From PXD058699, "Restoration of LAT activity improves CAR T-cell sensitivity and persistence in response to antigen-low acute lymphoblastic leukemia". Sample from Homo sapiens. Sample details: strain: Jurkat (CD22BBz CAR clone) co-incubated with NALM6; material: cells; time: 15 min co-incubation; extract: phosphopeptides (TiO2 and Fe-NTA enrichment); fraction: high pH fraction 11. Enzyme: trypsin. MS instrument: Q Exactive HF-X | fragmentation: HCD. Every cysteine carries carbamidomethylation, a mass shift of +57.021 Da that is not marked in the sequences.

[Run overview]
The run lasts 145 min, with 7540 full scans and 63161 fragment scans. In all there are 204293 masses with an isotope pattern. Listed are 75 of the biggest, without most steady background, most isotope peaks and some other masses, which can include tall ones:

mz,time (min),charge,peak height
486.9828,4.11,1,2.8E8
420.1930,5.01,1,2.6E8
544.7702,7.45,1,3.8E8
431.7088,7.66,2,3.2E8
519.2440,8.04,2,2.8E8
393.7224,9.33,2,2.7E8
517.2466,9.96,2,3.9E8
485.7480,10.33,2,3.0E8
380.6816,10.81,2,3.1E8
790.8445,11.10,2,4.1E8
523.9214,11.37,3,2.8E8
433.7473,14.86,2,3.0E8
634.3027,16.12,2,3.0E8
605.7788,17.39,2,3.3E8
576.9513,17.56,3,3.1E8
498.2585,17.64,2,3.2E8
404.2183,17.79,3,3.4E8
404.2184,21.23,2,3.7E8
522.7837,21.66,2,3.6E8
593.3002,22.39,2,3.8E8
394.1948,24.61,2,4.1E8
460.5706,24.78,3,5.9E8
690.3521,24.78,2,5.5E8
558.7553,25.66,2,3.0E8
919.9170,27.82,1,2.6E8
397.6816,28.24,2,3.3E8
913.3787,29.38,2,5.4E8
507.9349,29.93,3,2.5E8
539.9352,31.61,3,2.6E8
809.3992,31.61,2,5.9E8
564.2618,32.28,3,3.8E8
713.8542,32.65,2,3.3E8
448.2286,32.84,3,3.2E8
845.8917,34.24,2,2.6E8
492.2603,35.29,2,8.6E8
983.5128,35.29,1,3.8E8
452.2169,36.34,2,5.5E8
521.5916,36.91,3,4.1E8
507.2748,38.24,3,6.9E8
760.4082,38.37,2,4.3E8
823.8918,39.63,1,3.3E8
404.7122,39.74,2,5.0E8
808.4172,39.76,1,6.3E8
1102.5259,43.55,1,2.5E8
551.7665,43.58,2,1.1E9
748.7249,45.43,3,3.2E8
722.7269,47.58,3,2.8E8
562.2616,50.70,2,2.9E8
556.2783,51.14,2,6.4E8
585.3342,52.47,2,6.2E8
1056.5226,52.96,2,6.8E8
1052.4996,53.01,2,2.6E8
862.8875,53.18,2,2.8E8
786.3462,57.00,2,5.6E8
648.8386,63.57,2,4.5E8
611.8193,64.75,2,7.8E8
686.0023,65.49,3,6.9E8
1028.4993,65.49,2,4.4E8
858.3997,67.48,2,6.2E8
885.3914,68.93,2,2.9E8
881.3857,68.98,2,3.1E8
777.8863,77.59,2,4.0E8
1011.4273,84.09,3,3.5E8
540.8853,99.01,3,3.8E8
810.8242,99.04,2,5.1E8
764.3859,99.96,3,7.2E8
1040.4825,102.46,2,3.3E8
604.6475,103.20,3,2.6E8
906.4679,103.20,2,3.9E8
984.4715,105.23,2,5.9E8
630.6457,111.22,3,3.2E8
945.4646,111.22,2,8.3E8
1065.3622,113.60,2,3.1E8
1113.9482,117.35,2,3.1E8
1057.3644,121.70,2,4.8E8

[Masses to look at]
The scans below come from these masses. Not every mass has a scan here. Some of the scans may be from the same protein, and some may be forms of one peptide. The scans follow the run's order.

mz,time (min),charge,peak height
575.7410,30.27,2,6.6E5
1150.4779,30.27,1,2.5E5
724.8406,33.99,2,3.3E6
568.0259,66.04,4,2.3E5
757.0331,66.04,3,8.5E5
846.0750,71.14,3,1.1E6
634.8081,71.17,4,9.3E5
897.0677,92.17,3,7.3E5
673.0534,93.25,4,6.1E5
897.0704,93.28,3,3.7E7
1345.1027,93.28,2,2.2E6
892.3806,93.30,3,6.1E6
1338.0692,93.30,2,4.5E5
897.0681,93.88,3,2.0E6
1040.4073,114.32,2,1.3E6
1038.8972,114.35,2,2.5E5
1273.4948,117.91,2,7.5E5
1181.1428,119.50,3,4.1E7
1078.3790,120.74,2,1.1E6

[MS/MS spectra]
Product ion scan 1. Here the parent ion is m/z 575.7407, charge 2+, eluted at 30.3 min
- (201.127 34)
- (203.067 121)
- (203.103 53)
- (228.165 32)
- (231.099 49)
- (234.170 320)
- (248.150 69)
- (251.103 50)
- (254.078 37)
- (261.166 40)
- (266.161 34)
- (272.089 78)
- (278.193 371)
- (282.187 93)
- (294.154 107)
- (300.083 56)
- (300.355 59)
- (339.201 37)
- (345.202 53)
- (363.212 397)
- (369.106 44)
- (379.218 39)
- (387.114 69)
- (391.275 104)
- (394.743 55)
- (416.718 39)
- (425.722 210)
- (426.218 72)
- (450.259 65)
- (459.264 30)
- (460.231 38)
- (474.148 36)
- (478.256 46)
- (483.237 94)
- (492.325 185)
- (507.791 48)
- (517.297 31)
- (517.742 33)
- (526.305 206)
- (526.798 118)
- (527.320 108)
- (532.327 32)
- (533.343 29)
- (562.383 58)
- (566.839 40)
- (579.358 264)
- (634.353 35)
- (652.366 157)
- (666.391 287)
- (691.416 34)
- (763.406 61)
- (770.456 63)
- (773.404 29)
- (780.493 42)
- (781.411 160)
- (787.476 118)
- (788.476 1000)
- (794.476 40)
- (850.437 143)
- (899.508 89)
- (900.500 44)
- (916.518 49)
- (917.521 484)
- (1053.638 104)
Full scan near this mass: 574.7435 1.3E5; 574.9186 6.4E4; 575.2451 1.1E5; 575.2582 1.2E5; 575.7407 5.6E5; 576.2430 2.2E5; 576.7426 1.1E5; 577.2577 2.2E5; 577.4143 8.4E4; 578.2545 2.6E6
What each peak is: 278.193 y2; 391.275 y3; 492.325 y4; 579.358 y5; 666.391 y6; 781.411 y7; 203.067 b2; 261.166 y2-NH3; 763.406 y7-H2O; 850.437 y8-H3PO4; 425.722 y8-H3PO4 2+; 483.237 y9-H3PO4 2+; 272.089 b3-H3PO4; 387.114 b4-H3PO4; 474.148 b5-H3PO4
Leading candidate: SDS[+79.9663]DSSTLPR[+6.0201]
Confidence in the match: firm
Competing matches: none in contention
Protein: Protein WWC3 (WWC3, Q9ULE0)

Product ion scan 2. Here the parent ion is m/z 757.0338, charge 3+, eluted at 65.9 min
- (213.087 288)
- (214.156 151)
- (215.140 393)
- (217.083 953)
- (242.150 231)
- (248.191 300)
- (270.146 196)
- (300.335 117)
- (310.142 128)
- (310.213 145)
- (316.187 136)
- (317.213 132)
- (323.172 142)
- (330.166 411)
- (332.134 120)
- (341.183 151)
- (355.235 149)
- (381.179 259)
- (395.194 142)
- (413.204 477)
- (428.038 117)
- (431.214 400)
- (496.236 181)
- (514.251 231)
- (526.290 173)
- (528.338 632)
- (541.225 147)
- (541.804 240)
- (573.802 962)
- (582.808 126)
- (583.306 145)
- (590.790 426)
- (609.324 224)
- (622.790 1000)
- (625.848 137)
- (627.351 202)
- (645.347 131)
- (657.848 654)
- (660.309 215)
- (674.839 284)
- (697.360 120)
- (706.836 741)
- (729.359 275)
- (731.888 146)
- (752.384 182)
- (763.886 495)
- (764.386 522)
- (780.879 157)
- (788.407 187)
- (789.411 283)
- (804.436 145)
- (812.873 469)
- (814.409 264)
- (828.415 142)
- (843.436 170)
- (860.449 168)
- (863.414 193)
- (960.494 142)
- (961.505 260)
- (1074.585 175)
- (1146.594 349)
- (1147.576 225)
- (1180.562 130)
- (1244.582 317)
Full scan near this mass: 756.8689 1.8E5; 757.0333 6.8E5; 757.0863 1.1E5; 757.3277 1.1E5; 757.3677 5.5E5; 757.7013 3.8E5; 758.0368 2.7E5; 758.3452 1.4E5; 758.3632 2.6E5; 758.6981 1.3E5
What each peak is: 528.338 y4; 1244.582 y10; 622.790 y10 2+; 706.836 y12 2+; 812.873 y14 2+; 217.083 b2; 330.166 b3; 431.214 b4; 645.347 b6; 1146.594 y10-H3PO4; 573.802 y10-H3PO4 2+; 590.790 y10-CH4SO 2+; 609.324 y11-H3PO4 2+; 657.848 y12-H3PO4 2+; 674.839 y12-CH4SO 2+; 763.886 y14-H3PO4 2+; 780.879 y14-CH4SO 2+; 814.409 y15-H3PO4 2+; 413.204 b4-H2O; 526.290 b5-H2O; 213.087 internal PD; 215.140 internal LT; 310.142 internal PDP; 316.187 internal TLT; 381.179 internal PDPA; 764.386 y14-H3PO4 2+ M+1
Leading candidate: SELTLTPDPAPPM[+15.9949]AHS[+79.9663]PLHR[+6.0201]
Confidence in the match: good
Competing matches: none in contention
Protein: Sphingosine kinase 2 (SPHK2, Q9NRA0)

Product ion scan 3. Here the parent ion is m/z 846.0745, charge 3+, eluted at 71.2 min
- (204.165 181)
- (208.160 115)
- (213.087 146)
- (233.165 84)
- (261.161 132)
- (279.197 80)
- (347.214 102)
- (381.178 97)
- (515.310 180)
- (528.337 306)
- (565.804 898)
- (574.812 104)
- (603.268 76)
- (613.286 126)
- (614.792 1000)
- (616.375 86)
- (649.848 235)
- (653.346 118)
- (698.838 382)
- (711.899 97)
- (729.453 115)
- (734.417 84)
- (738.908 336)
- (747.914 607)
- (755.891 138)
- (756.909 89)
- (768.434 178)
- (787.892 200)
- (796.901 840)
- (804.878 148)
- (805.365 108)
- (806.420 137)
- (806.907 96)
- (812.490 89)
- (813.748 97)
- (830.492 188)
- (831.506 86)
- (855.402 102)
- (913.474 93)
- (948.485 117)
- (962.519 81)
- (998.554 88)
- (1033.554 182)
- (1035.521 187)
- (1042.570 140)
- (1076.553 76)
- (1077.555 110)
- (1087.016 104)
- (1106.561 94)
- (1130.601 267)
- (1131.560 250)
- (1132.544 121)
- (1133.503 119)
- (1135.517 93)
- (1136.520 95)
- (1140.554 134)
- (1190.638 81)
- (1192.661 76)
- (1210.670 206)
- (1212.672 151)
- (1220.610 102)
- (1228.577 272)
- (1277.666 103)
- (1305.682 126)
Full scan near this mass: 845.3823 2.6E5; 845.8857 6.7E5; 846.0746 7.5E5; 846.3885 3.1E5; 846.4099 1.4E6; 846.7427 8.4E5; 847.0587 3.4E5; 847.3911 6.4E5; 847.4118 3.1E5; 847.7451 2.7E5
What each peak is: 528.337 y4; 1228.577 y10; 614.792 y10 2+; 698.838 y12 2+; 804.878 y14 2+; 855.402 y15 2+; 204.165 b2; 613.286 b5; 1140.554 b10; 734.417 y6-H3PO4; 1033.554 y9-H3PO4; 1130.601 y10-H3PO4; 565.804 y10-H3PO4 2+; 649.848 y12-H3PO4 2+; 755.891 y14-H3PO4 2+; 806.420 y15-H3PO4 2+; 913.474 y17-H3PO4 2+; 515.310 b5-H3PO4; 729.453 b7-H3PO4; 830.492 b8-H3PO4; 1042.570 b10-H3PO4; 1210.670 b12-H3PO4; 213.087 internal PD; 381.178 internal PDPA
Leading candidate: AK[+4.0251]S[+79.9663]ELTLTPDPAPPMAHS[+79.9663]PLHR[+6.0201]
Confidence in the match: good
Competing matches: none in contention
Protein: Sphingosine kinase 2 (SPHK2, Q9NRA0)

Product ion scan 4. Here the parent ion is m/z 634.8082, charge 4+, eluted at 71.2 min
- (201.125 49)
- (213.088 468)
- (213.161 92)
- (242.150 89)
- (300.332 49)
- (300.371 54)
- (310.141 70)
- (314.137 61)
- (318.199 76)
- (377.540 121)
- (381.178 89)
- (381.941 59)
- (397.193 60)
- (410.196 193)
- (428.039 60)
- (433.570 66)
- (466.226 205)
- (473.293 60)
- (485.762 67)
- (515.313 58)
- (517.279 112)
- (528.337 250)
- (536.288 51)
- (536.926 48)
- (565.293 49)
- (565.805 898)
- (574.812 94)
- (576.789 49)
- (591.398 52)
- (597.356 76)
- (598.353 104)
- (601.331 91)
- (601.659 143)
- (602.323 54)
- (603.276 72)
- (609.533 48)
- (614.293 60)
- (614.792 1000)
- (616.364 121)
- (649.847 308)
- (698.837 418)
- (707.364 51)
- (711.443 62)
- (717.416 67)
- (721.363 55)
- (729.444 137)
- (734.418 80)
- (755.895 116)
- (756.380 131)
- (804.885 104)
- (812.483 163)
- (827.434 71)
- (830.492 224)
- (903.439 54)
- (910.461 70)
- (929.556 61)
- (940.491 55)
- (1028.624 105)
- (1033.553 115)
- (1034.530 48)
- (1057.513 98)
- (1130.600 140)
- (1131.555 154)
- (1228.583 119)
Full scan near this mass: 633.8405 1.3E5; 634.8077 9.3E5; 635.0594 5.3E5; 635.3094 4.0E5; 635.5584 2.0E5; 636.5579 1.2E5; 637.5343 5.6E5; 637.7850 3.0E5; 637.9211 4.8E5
The same neutral mass as scan 3, at another charge and at about the same time. Recurring here: scan 3's y4, y10, y10 2+, y12 2+ and y14 2+.
What each peak is: 318.199 y2; 528.337 y4; 903.439 y7; 1228.583 y10; 614.792 y10 2+; 410.196 y10 3+; 698.837 y12 2+; 466.226 y12 3+; 804.885 y14 2+; 536.926 y14 3+; 827.434 b7; 597.356 y5-H3PO4; 734.418 y6-H3PO4; 1033.553 y9-H3PO4; 517.279 y9-H3PO4 2+; 1130.600 y10-H3PO4; 565.805 y10-H3PO4 2+; 601.331 y11-H3PO4 2+; 649.847 y12-H3PO4 2+; 707.364 y13-H3PO4 2+; 755.895 y14-H3PO4 2+; 1034.530 y19-H3PO4 2+; 515.313 b5-H3PO4; 616.364 b6-H3PO4; 729.444 b7-H3PO4; 830.492 b8-H3PO4; 910.461 b8-H2O; 213.088 internal PD; 310.141 internal PDP; 314.137 internal TPD; 381.178 internal PDPA; 397.193 internal APPM
Leading candidate: AK[+4.0251]S[+79.9663]ELTLTPDPAPPMAHS[+79.9663]PLHR[+6.0201]
Confidence in the match: fair
Competing matches: AK[+4.0251]SELT[+79.9663]LTPDPAPPMAHS[+79.9663]PLHR[+6.0201] - speculative
Protein: Sphingosine kinase 2 (SPHK2, Q9NRA0)

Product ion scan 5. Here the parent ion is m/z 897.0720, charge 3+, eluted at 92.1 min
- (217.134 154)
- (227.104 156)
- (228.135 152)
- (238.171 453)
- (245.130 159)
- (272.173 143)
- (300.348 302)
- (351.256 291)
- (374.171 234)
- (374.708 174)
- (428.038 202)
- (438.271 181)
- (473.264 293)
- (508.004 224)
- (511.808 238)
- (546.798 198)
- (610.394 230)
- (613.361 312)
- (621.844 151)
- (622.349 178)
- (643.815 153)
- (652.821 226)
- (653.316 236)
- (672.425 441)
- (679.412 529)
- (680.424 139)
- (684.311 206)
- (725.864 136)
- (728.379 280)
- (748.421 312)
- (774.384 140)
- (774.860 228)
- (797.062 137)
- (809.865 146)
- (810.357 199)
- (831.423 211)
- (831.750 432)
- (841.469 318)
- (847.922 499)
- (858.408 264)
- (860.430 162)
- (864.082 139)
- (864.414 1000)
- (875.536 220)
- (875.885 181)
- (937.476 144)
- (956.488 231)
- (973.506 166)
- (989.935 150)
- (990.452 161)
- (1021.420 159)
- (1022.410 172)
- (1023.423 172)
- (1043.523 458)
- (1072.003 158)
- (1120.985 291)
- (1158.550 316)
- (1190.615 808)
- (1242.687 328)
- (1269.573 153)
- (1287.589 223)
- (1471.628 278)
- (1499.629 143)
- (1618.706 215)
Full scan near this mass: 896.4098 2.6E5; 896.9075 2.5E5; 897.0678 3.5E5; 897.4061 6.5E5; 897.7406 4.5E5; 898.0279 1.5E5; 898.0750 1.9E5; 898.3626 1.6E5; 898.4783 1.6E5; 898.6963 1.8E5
What each peak is: 238.171 y2; 351.256 y3; 728.379 y6; 841.469 y7; 956.488 y8; 1043.523 y9; 1158.550 y10; 610.394 b5; 973.506 b8; 1287.589 b10; 1618.706 y14-H3PO4; 809.865 y14-H3PO4 2+; 679.412 b6-H3PO4; 875.536 b8-H3PO4; 438.271 b8-H3PO4 2+; 511.808 b9-H3PO4 2+; 1269.573 b10-H2O; 652.821 b11-H3PO4 2+; 774.860 b13-H3PO4 2+; 875.885 b15-H3PO4 2+; 989.935 b17-H3PO4 2+; 1120.985 b19-H3PO4 2+; 864.414 precursor-H3PO4 3+
Leading candidate: SDLR[+6.0201]K[+4.0251]S[+79.9663]PVFS[+79.9663]DEDSDLDFDISK[+4.0251]
Confidence in the match: good
Competing matches: S[+79.9663]DLR[+6.0201]K[+4.0251]SPVFS[+79.9663]DEDSDLDFDISK[+4.0251] - speculative
Protein: U3 small nucleolar ribonucleoprotein protein MPP10 (MPHOSPH10, O00566)

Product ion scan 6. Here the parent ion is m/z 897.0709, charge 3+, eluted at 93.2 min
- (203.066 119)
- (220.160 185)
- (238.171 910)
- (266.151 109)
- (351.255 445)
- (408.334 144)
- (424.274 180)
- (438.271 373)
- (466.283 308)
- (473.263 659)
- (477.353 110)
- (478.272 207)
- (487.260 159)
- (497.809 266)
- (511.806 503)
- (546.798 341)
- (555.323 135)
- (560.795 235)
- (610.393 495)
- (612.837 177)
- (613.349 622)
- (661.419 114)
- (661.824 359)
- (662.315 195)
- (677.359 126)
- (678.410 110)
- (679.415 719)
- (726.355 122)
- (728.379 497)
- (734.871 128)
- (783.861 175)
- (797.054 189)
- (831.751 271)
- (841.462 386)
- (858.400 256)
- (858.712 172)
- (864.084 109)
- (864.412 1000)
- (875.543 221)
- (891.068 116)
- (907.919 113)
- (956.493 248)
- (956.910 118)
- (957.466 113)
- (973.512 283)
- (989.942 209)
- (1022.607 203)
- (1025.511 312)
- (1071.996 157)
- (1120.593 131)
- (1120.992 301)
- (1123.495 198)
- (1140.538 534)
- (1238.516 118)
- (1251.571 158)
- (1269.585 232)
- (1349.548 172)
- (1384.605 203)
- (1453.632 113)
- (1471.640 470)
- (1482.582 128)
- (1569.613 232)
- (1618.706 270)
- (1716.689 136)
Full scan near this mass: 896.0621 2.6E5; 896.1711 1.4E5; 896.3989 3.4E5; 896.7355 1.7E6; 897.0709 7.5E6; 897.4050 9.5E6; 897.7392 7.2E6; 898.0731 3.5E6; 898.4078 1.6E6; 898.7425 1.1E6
Same precursor as scan 5. A modification may sit on another residue here, which would move the fragments between the two sites. Shared peaks include that scan's b5, b8, y2, y3, y6, y7 and y8.
What each peak is: 238.171 y2; 351.255 y3; 466.283 y4; 613.349 y5; 728.379 y6; 841.462 y7; 956.493 y8; 1123.495 y9; 1238.516 y10; 1482.582 y12; 1569.613 y13; 1716.689 y14; 956.910 y16 2+; 203.066 b2; 478.272 b4; 610.393 b5; 973.512 b8; 487.260 b8 2+; 1120.593 b9; 560.795 b9 2+; 661.824 b11 2+; 783.861 b13 2+; 220.160 y2-H2O; 1025.511 y9-H3PO4; 1140.538 y10-H3PO4; 1269.585 y11-H3PO4; 1349.548 y11-H2O; 1384.605 y12-H3PO4; 1471.640 y13-H3PO4; 1618.706 y14-H3PO4; 907.919 y16-H3PO4 2+; 679.415 b6-H3PO4; 875.543 b8-H3PO4; 438.271 b8-H3PO4 2+; 1022.607 b9-H3PO4; 511.806 b9-H3PO4 2+; 555.323 b10-H3PO4 2+; 612.837 b11-H3PO4 2+; 677.359 b12-H3PO4 2+; 734.871 b13-H3PO4 2+; 989.942 b17-H3PO4 2+; 1120.992 b19-H3PO4 2+; 864.412 precursor-H3PO4 3+; 891.068 precursor-H2O 3+; 408.334 internal LR[+6.0201]K[+4.0251]
Leading candidate: SDLR[+6.0201]K[+4.0251]S[+79.9663]PVFSDEDS[+79.9663]DLDFDISK[+4.0251]
Confidence in the match: firm
Competing matches: none in contention
Protein: U3 small nucleolar ribonucleoprotein protein MPP10 (MPHOSPH10, O00566)

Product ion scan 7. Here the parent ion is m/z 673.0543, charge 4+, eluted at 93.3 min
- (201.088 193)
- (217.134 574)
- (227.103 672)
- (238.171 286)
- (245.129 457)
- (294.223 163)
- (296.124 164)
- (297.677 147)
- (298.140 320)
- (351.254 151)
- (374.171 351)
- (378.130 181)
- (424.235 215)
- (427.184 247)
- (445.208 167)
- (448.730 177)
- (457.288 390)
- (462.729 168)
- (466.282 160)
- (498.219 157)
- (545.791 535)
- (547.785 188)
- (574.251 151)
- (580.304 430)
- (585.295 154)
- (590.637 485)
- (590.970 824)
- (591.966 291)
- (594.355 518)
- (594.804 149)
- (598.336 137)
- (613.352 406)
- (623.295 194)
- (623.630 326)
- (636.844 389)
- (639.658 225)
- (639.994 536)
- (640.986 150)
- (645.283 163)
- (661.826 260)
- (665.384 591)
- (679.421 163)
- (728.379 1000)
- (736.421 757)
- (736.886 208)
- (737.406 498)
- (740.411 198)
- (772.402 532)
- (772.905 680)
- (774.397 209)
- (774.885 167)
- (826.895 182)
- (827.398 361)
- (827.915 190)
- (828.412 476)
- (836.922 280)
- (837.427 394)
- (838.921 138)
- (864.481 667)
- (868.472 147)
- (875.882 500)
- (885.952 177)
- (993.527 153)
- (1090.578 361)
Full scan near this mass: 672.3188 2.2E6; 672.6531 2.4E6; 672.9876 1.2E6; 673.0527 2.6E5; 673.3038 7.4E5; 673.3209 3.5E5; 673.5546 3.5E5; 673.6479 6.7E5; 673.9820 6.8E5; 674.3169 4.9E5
Same neutral mass as scan 6, at another charge and at about the same time. Shared peaks include that scan's b11 2+, y2, y3, y4, y5 and y6.
What each peak is: 238.171 y2; 351.254 y3; 466.282 y4; 613.352 y5; 728.379 y6; 661.826 b11 2+; 298.140 b3-H2O; 679.421 b6-H3PO4; 875.882 b15-H3PO4 2+
Leading candidate: SDLR[+6.0201]K[+4.0251]S[+79.9663]PVFSDEDS[+79.9663]DLDFDISK[+4.0251]
Confidence in the match: tentative
Competing matches: S[+79.9663]DLR[+6.0201]K[+4.0251]SPVFSDEDS[+79.9663]DLDFDISK[+4.0251] - speculative; SDLR[+6.0201]K[+4.0251]S[+79.9663]PVFS[+79.9663]DEDSDLDFDISK[+4.0251] - speculative; SDLR[+6.0201]K[+4.0251]SPVFS[+79.9663]DEDS[+79.9663]DLDFDISK[+4.0251] - speculative
Protein: U3 small nucleolar ribonucleoprotein protein MPP10 (MPHOSPH10, O00566), if the peptide is right

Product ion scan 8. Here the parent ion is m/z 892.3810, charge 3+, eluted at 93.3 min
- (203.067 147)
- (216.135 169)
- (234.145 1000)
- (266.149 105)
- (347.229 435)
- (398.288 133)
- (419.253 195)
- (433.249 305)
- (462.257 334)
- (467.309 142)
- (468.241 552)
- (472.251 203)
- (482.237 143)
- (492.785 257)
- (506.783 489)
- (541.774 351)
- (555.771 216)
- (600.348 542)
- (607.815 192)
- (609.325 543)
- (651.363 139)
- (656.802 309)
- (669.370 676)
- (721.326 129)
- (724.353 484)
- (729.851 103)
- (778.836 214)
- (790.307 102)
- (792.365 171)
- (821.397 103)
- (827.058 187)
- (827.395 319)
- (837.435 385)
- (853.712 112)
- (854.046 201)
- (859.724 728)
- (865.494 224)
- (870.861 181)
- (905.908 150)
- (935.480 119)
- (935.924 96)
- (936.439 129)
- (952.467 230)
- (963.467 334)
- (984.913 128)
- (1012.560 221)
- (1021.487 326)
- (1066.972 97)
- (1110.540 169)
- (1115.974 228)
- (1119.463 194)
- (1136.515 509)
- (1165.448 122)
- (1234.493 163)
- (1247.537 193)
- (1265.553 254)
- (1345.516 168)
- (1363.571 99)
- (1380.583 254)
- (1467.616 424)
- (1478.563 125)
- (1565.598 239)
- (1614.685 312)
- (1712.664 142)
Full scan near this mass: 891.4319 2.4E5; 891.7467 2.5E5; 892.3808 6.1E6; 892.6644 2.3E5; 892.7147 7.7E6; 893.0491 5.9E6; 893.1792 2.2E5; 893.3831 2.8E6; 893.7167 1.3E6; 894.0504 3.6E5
What each peak is: 234.145 y2; 347.229 y3; 462.257 y4; 609.325 y5; 724.353 y6; 837.435 y7; 952.467 y8; 1119.463 y9; 1234.493 y10; 1478.563 y12; 1565.598 y13; 1712.664 y14; 203.067 b2; 472.251 b4; 600.348 b5; 963.467 b8; 482.237 b8 2+; 1110.540 b9; 555.771 b9 2+; 656.802 b11 2+; 721.326 b12 2+; 778.836 b13 2+; 216.135 y2-H2O; 1021.487 y9-H3PO4; 1136.515 y10-H3PO4; 1265.553 y11-H3PO4; 1345.516 y11-H2O; 1380.583 y12-H3PO4; 1467.616 y13-H3PO4; 1614.685 y14-H3PO4; 905.908 y16-H3PO4 2+; 669.370 b6-H3PO4; 865.494 b8-H3PO4; 433.249 b8-H3PO4 2+; 1012.560 b9-H3PO4; 506.783 b9-H3PO4 2+; 607.815 b11-H3PO4 2+; 729.851 b13-H3PO4 2+; 870.861 b15-H3PO4 2+; 984.913 b17-H3PO4 2+; 1115.974 b19-H3PO4 2+; 859.724 precursor-H3PO4 3+; 398.288 internal LRK
Leading candidate: SDLRKS[+79.9663]PVFSDEDS[+79.9663]DLDFDISK
Confidence in the match: firm
Competing matches: none in contention
Protein: U3 small nucleolar ribonucleoprotein protein MPP10 (MPHOSPH10, O00566)

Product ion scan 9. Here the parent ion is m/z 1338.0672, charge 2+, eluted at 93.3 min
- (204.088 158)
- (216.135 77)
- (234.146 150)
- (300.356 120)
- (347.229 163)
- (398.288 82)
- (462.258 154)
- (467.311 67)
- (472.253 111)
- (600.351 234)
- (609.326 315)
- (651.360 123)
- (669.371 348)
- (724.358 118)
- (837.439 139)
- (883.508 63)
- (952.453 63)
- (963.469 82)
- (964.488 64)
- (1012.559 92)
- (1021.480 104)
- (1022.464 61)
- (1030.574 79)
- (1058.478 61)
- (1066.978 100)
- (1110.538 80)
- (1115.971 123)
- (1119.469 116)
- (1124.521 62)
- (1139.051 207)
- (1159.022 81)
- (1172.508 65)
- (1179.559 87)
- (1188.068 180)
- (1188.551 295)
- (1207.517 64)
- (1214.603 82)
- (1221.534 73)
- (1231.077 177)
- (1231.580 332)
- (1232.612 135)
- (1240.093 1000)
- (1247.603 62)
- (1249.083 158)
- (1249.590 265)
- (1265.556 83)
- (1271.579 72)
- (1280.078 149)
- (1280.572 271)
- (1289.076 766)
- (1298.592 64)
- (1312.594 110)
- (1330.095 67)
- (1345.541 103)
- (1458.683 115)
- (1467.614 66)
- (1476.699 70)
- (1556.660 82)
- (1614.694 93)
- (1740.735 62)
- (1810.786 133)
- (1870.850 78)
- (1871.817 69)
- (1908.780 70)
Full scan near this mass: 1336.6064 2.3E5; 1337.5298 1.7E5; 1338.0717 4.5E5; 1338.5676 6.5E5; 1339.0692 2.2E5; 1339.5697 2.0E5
The same neutral mass as scan 8, in a different charge state and at about the same time. Recurring here: scan 8's y2, y3, y4, y5, y6, y7, y8 and y9.
What each peak is: 234.146 y2; 347.229 y3; 462.258 y4; 609.326 y5; 724.358 y6; 837.439 y7; 952.453 y8; 1119.469 y9; 1908.780 y16; 472.253 b4; 600.351 b5; 963.469 b8; 1110.538 b9; 1312.594 b11; 1556.660 b13; 216.135 y2-H2O; 1021.480 y9-H3PO4; 1265.556 y11-H3PO4; 1345.541 y11-H2O; 1467.614 y13-H3PO4; 1614.694 y14-H3PO4; 1810.786 y16-H3PO4; 669.371 b6-H3PO4; 1012.559 b9-H3PO4; 1179.559 b10-H2O; 1458.683 b13-H3PO4; 1740.735 b15-H3PO4; 1115.971 b19-H3PO4 2+; 1172.508 b20-H3PO4 2+; 1289.076 precursor-H3PO4 2+; 398.288 internal LRK
Leading candidate: SDLRKS[+79.9663]PVFSDEDS[+79.9663]DLDFDISK
Confidence in the match: firm
Competing matches: none in contention
Protein: U3 small nucleolar ribonucleoprotein protein MPP10 (MPHOSPH10, O00566)

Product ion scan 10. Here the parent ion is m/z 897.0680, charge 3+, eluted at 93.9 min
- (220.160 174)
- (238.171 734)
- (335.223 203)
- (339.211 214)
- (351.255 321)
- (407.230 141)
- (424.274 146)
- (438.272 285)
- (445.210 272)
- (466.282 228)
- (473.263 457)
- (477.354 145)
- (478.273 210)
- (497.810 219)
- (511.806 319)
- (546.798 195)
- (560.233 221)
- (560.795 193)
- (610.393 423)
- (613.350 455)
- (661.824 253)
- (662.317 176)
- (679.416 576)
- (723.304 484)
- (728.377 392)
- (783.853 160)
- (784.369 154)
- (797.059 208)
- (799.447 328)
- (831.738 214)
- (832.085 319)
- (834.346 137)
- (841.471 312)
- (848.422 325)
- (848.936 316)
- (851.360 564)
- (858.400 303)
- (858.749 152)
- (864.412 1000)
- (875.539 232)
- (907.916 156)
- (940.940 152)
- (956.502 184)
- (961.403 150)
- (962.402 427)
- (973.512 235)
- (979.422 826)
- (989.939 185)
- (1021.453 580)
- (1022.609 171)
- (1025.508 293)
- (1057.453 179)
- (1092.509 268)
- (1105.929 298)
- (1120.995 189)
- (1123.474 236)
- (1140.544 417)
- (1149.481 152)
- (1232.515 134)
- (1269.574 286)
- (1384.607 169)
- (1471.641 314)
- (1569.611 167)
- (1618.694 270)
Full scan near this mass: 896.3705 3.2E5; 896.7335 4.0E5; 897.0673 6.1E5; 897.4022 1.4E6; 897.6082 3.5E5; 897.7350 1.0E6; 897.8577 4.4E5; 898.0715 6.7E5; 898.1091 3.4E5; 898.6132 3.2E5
The same precursor as scan 6. Recurring here: scan 6's b11 2+, b13 2+, y2, y3, y4, y5, y6 and y13.
What each peak is: 238.171 y2; 351.255 y3; 466.282 y4; 613.350 y5; 728.377 y6; 1569.611 y13; 478.273 b4; 610.393 b5; 973.512 b8; 560.795 b9 2+; 661.824 b11 2+; 783.853 b13 2+; 220.160 y2-H2O; 1025.508 y9-H3PO4; 1140.544 y10-H3PO4; 1269.574 y11-H3PO4; 1384.607 y12-H3PO4; 1471.641 y13-H3PO4; 907.916 y16-H3PO4 2+; 679.416 b6-H3PO4; 875.539 b8-H3PO4; 438.272 b8-H3PO4 2+; 1022.609 b9-H3PO4; 511.806 b9-H3PO4 2+; 989.939 b17-H3PO4 2+; 1120.995 b19-H3PO4 2+; 864.412 precursor-H3PO4 3+
Leading candidate: SDLR[+6.0201]K[+4.0251]S[+79.9663]PVFSDEDS[+79.9663]DLDFDISK[+4.0251]
Confidence in the match: firm
Competing matches: none in contention
Protein: U3 small nucleolar ribonucleoprotein protein MPP10 (MPHOSPH10, O00566)

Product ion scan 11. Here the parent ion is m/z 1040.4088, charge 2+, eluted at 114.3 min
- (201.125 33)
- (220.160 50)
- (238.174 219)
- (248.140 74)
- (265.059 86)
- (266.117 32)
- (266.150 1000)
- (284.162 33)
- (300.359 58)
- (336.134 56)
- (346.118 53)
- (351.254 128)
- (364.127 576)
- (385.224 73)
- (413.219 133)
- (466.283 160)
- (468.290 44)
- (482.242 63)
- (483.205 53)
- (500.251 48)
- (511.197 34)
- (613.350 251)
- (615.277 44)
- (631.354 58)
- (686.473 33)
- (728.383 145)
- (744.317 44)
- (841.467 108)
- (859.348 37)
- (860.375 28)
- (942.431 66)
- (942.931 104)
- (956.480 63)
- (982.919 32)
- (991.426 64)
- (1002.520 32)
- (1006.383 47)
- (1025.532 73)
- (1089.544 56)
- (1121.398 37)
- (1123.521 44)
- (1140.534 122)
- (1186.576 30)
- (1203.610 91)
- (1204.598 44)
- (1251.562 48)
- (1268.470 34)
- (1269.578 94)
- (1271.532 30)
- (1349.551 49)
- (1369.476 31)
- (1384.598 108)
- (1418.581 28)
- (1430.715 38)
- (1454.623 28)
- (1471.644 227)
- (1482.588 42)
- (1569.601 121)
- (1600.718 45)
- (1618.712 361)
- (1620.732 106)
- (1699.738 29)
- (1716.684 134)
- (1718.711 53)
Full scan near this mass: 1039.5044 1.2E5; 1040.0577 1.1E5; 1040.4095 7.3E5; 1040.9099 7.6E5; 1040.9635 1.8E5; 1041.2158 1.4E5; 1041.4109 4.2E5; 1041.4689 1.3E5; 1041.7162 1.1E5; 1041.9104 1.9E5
Relative to scan 10, the neutral mass is about 609.38 Da lighter. Shared peaks include scan 10's y2, y3, y4, y5, y6 and y13. Moved by the same mass: that scan's b8 to 364.127 (b3 here).
What each peak is: 238.174 y2; 351.254 y3; 466.283 y4; 613.350 y5; 728.383 y6; 841.467 y7; 956.480 y8; 1482.588 y12; 1569.601 y13; 1716.684 y14; 265.059 b2; 364.127 b3; 511.197 b4; 220.160 y2-H2O; 1140.534 y10-H3PO4; 1269.578 y11-H3PO4; 1349.551 y11-H2O; 1384.598 y12-H3PO4; 1471.644 y13-H3PO4; 1618.712 y14-H3PO4; 266.150 b3-H3PO4; 346.118 b3-H2O; 413.219 b4-H3PO4; 500.251 b5-H3PO4; 615.277 b6-H3PO4; 744.317 b7-H3PO4; 859.348 b8-H3PO4; 1369.476 b12-H3PO4; 336.134 a3; 991.426 precursor-H3PO4 2+; 201.125 internal IS
Leading candidate: S[+79.9663]PVFSDEDS[+79.9663]DLDFDISK[+4.0251]
Confidence in the match: firm
Competing matches: none in contention
Protein: U3 small nucleolar ribonucleoprotein protein MPP10 (MPHOSPH10, O00566)

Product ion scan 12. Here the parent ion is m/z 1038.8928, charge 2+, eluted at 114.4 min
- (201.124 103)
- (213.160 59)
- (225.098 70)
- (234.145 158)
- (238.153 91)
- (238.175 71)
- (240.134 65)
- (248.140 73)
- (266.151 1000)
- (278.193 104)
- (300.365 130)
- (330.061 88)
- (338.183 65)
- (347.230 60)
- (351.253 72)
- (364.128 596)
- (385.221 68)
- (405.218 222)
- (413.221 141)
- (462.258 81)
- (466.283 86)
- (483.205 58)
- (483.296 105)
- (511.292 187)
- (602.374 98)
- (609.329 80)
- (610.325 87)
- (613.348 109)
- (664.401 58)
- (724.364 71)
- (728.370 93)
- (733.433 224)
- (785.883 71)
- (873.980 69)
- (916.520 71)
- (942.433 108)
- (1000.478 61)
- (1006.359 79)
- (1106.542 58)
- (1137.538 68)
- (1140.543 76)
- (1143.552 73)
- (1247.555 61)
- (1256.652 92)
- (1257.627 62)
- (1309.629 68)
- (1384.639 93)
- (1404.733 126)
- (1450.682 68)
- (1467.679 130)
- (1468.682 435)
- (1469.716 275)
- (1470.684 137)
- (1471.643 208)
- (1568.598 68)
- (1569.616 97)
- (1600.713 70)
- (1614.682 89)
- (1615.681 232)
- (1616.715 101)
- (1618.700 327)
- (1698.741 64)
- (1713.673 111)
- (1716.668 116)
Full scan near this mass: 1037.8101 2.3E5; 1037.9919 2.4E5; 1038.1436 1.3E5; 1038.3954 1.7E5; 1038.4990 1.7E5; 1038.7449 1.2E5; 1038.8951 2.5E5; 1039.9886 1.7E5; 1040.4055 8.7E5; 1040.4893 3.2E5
What each peak is: 234.145 y2; 347.230 y3; 462.258 y4; 609.329 y5; 364.128 b3; 1614.682 y14-H3PO4; 266.151 b3-H3PO4; 413.221 b4-H3PO4; 1615.681 y14-H3PO4 M+1
Leading candidate: S[+79.9663]PVFSDEDS[+79.9663]DLDFDISK at M+1
Confidence in the match: fair
Competing matches: S[+79.9663]PVFS[+79.9663]DEDSDLDFDISK at M+1 - speculative
Protein: U3 small nucleolar ribonucleoprotein protein MPP10 (MPHOSPH10, O00566)

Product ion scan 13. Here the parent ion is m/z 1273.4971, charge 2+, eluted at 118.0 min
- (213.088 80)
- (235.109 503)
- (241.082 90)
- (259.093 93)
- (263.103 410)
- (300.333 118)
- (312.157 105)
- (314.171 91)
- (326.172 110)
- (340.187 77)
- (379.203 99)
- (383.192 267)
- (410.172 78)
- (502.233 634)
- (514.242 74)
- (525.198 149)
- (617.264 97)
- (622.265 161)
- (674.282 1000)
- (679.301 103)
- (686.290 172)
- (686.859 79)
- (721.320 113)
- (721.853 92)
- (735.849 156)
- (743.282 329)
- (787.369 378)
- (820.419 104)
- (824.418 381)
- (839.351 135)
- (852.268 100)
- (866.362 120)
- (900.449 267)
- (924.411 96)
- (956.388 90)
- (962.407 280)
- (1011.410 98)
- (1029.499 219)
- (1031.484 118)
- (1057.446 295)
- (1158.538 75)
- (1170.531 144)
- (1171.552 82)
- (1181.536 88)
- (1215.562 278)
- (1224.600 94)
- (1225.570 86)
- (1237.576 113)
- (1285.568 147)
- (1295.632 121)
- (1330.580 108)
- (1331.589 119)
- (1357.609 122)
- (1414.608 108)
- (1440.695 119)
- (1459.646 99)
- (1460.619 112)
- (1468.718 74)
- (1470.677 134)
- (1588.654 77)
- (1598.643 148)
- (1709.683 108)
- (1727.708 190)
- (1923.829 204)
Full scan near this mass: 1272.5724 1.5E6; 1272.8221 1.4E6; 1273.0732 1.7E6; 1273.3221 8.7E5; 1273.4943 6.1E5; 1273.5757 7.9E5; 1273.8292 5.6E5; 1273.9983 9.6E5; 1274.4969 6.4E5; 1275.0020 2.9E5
What each peak is: 743.282 y6; 956.388 y8; 1057.446 y9; 1170.531 y10; 1285.568 y11; 1414.608 y12; 1011.410 y17 2+; 263.103 b2; 410.172 b3; 525.198 b4; 721.320 b6; 1598.643 y14-H3PO4; 1727.708 y15-H3PO4; 1923.829 y17-H3PO4; 962.407 y17-H3PO4 2+; 235.109 a2; 312.157 internal DPV; 326.172 internal PVE
Leading candidate: DFFDPVES[+79.9663]DEDITNVHDDELD
Confidence in the match: firm
Competing matches: none in contention
Protein: U3 small nucleolar ribonucleoprotein protein MPP10 (MPHOSPH10, O00566)

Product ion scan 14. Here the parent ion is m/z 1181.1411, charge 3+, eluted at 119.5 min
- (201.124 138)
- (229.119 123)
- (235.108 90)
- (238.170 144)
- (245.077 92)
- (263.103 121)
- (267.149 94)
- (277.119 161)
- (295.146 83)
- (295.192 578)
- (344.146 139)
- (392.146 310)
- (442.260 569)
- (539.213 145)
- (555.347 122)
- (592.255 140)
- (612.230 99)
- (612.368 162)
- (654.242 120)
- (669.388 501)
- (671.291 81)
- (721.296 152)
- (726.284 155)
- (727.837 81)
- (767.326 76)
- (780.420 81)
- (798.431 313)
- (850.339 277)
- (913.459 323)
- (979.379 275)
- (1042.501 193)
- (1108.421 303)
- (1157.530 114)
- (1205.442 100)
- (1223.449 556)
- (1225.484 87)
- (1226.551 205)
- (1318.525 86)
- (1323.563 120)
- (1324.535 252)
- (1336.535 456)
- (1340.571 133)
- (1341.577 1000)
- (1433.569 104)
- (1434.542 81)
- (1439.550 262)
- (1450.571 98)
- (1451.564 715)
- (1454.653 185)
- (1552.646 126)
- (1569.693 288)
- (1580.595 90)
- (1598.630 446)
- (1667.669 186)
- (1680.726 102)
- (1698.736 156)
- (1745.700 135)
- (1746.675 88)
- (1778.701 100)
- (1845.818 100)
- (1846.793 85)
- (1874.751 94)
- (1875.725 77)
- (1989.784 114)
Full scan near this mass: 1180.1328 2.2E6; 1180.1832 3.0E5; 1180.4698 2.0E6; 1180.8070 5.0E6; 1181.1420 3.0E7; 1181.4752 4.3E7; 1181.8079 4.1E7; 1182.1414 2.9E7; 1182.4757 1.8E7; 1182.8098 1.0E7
What each peak is: 238.170 y2; 295.192 y3; 442.260 y4; 555.347 y5; 612.368 y6; 669.388 y7; 798.431 y8; 913.459 y9; 1042.501 y10; 1157.530 y11; 1324.535 y12; 1439.550 y13; 1552.646 y14; 1667.669 y15; 592.255 b5; 721.296 b6; 850.339 b7; 979.379 b8; 1108.421 b9; 1223.449 b10; 612.230 b10 2+; 1336.535 b11; 1451.564 b12; 726.284 b12 2+; 1598.630 b13; 1745.700 b14; 1874.751 b15; 1989.784 b16; 780.420 y8-H2O; 1226.551 y12-H3PO4; 1341.577 y13-H3PO4; 671.291 y13-H3PO4 2+; 1454.653 y14-H3PO4; 727.837 y14-H3PO4 2+; 1569.693 y15-H3PO4; 1698.736 y16-H3PO4; 1778.701 y16-H2O; 1845.818 y17-H3PO4; 1205.442 b10-H2O; 1318.525 b11-H2O; 1434.542 b12-NH3; 201.124 internal DI-CO; 229.119 internal DI; 235.108 internal DF-CO; 245.077 internal DE; 263.103 internal DF; 267.149 internal FF-CO; 277.119 internal FE; 295.146 internal FF; 344.146 internal DID; 392.146 internal FED; 539.213 internal DFFE
Leading candidate: K[+4.0251]DDNDEEEEDIDFFEDIDS[+79.9663]DEDEGGLFGSK[+4.0251]
Confidence in the match: firm
Competing matches: none in contention
Protein: U3 small nucleolar ribonucleoprotein protein MPP10 (MPHOSPH10, O00566)

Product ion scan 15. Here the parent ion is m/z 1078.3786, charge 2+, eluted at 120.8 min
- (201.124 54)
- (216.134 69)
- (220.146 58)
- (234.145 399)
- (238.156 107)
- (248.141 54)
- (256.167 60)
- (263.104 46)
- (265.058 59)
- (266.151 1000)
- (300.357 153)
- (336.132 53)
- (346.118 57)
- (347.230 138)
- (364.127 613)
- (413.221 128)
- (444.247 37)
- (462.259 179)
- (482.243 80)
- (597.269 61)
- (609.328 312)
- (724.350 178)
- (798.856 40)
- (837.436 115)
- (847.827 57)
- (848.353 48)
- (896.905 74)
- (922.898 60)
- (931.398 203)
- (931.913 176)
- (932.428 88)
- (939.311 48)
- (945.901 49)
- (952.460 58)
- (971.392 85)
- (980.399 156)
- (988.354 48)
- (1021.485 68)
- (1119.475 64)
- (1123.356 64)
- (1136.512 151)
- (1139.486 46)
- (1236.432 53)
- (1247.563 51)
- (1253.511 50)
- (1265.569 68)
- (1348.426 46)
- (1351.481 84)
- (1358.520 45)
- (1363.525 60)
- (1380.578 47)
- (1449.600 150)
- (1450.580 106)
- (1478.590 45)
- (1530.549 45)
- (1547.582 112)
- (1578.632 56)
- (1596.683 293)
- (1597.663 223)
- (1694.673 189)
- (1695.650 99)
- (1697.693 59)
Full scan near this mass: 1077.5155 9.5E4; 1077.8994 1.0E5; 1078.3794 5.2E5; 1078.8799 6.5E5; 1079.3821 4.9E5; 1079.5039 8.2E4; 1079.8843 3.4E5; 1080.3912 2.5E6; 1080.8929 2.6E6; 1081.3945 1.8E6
Compared with scan 9, this peptide measures about 519.38 Da lighter. The peaks in common include scan 9's y2, y3, y4, y5, y6, y7, y8 and y9.
What each peak is: 234.145 y2; 347.230 y3; 462.259 y4; 609.328 y5; 724.350 y6; 837.436 y7; 952.460 y8; 1119.475 y9; 1363.525 y11; 265.058 b2; 364.127 b3; 216.134 y2-H2O; 444.247 y4-H2O; 1021.485 y9-H3PO4; 1136.512 y10-H3PO4; 1265.569 y11-H3PO4; 1380.578 y12-H3PO4; 1547.582 y13-H3PO4; 1694.673 y14-H3PO4; 847.827 y14-H3PO4 2+; 945.901 y16-H3PO4 2+; 266.151 b3-H3PO4; 346.118 b3-H2O; 413.221 b4-H3PO4; 939.311 b8-H3PO4; 336.132 a3; 201.124 internal IS; 263.104 internal DF
Leading candidate: S[+79.9663]PVFS[+79.9663]DEDS[+79.9663]DLDFDISK
Confidence in the match: good
Competing matches: none in contention
Protein: U3 small nucleolar ribonucleoprotein protein MPP10 (MPHOSPH10, O00566)

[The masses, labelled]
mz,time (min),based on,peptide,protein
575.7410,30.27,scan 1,SDS[+79.9663]DSSTLPR[+6.0201],WWC3
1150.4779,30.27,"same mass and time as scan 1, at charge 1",SDS[+79.9663]DSSTLPR[+6.0201],WWC3
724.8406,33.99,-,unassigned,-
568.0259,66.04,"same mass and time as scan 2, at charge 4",SELTLTPDPAPPM[+15.9949]AHS[+79.9663]PLHR[+6.0201],SPHK2
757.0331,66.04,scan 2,SELTLTPDPAPPM[+15.9949]AHS[+79.9663]PLHR[+6.0201],SPHK2
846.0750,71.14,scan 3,AK[+4.0251]S[+79.9663]ELTLTPDPAPPMAHS[+79.9663]PLHR[+6.0201],SPHK2
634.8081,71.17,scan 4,AK[+4.0251]S[+79.9663]ELTLTPDPAPPMAHS[+79.9663]PLHR[+6.0201] (site uncertain),SPHK2
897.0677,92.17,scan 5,SDLR[+6.0201]K[+4.0251]S[+79.9663]PVFS[+79.9663]DEDSDLDFDISK[+4.0251] (site uncertain),MPHOSPH10
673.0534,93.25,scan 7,SDLR[+6.0201]K[+4.0251]S[+79.9663]PVFSDEDS[+79.9663]DLDFDISK[+4.0251] (uncertain),"MPHOSPH10, if the peptide is right"
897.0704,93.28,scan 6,SDLR[+6.0201]K[+4.0251]S[+79.9663]PVFSDEDS[+79.9663]DLDFDISK[+4.0251],MPHOSPH10
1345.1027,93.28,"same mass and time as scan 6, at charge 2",SDLR[+6.0201]K[+4.0251]S[+79.9663]PVFSDEDS[+79.9663]DLDFDISK[+4.0251],MPHOSPH10
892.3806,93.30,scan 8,SDLRKS[+79.9663]PVFSDEDS[+79.9663]DLDFDISK,MPHOSPH10
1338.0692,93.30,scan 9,SDLRKS[+79.9663]PVFSDEDS[+79.9663]DLDFDISK,MPHOSPH10
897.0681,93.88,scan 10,SDLR[+6.0201]K[+4.0251]S[+79.9663]PVFSDEDS[+79.9663]DLDFDISK[+4.0251],MPHOSPH10
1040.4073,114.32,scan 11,S[+79.9663]PVFSDEDS[+79.9663]DLDFDISK[+4.0251],MPHOSPH10
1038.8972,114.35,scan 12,S[+79.9663]PVFSDEDS[+79.9663]DLDFDISK at M+1 (site uncertain),MPHOSPH10
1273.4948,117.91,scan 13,DFFDPVES[+79.9663]DEDITNVHDDELD,MPHOSPH10
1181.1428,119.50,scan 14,K[+4.0251]DDNDEEEEDIDFFEDIDS[+79.9663]DEDEGGLFGSK[+4.0251],MPHOSPH10
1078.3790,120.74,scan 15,S[+79.9663]PVFS[+79.9663]DEDS[+79.9663]DLDFDISK,MPHOSPH10

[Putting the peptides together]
- Scans 2, 3 and 4: 2 peptides of Sphingosine kinase 2 (SPHK2, Q9NRA0). These scans cover residues 397-418 of its 654 residues.
- Scans 5, 6, 8, 9, 10, 11, 12, 13, 14 and 15: 4 peptides of U3 small nucleolar ribonucleoprotein protein MPP10 (MPHOSPH10, O00566). These scans cover residues 158-179, 224-253 and 268-288 of its 681 residues. Scan 7 may belong here too.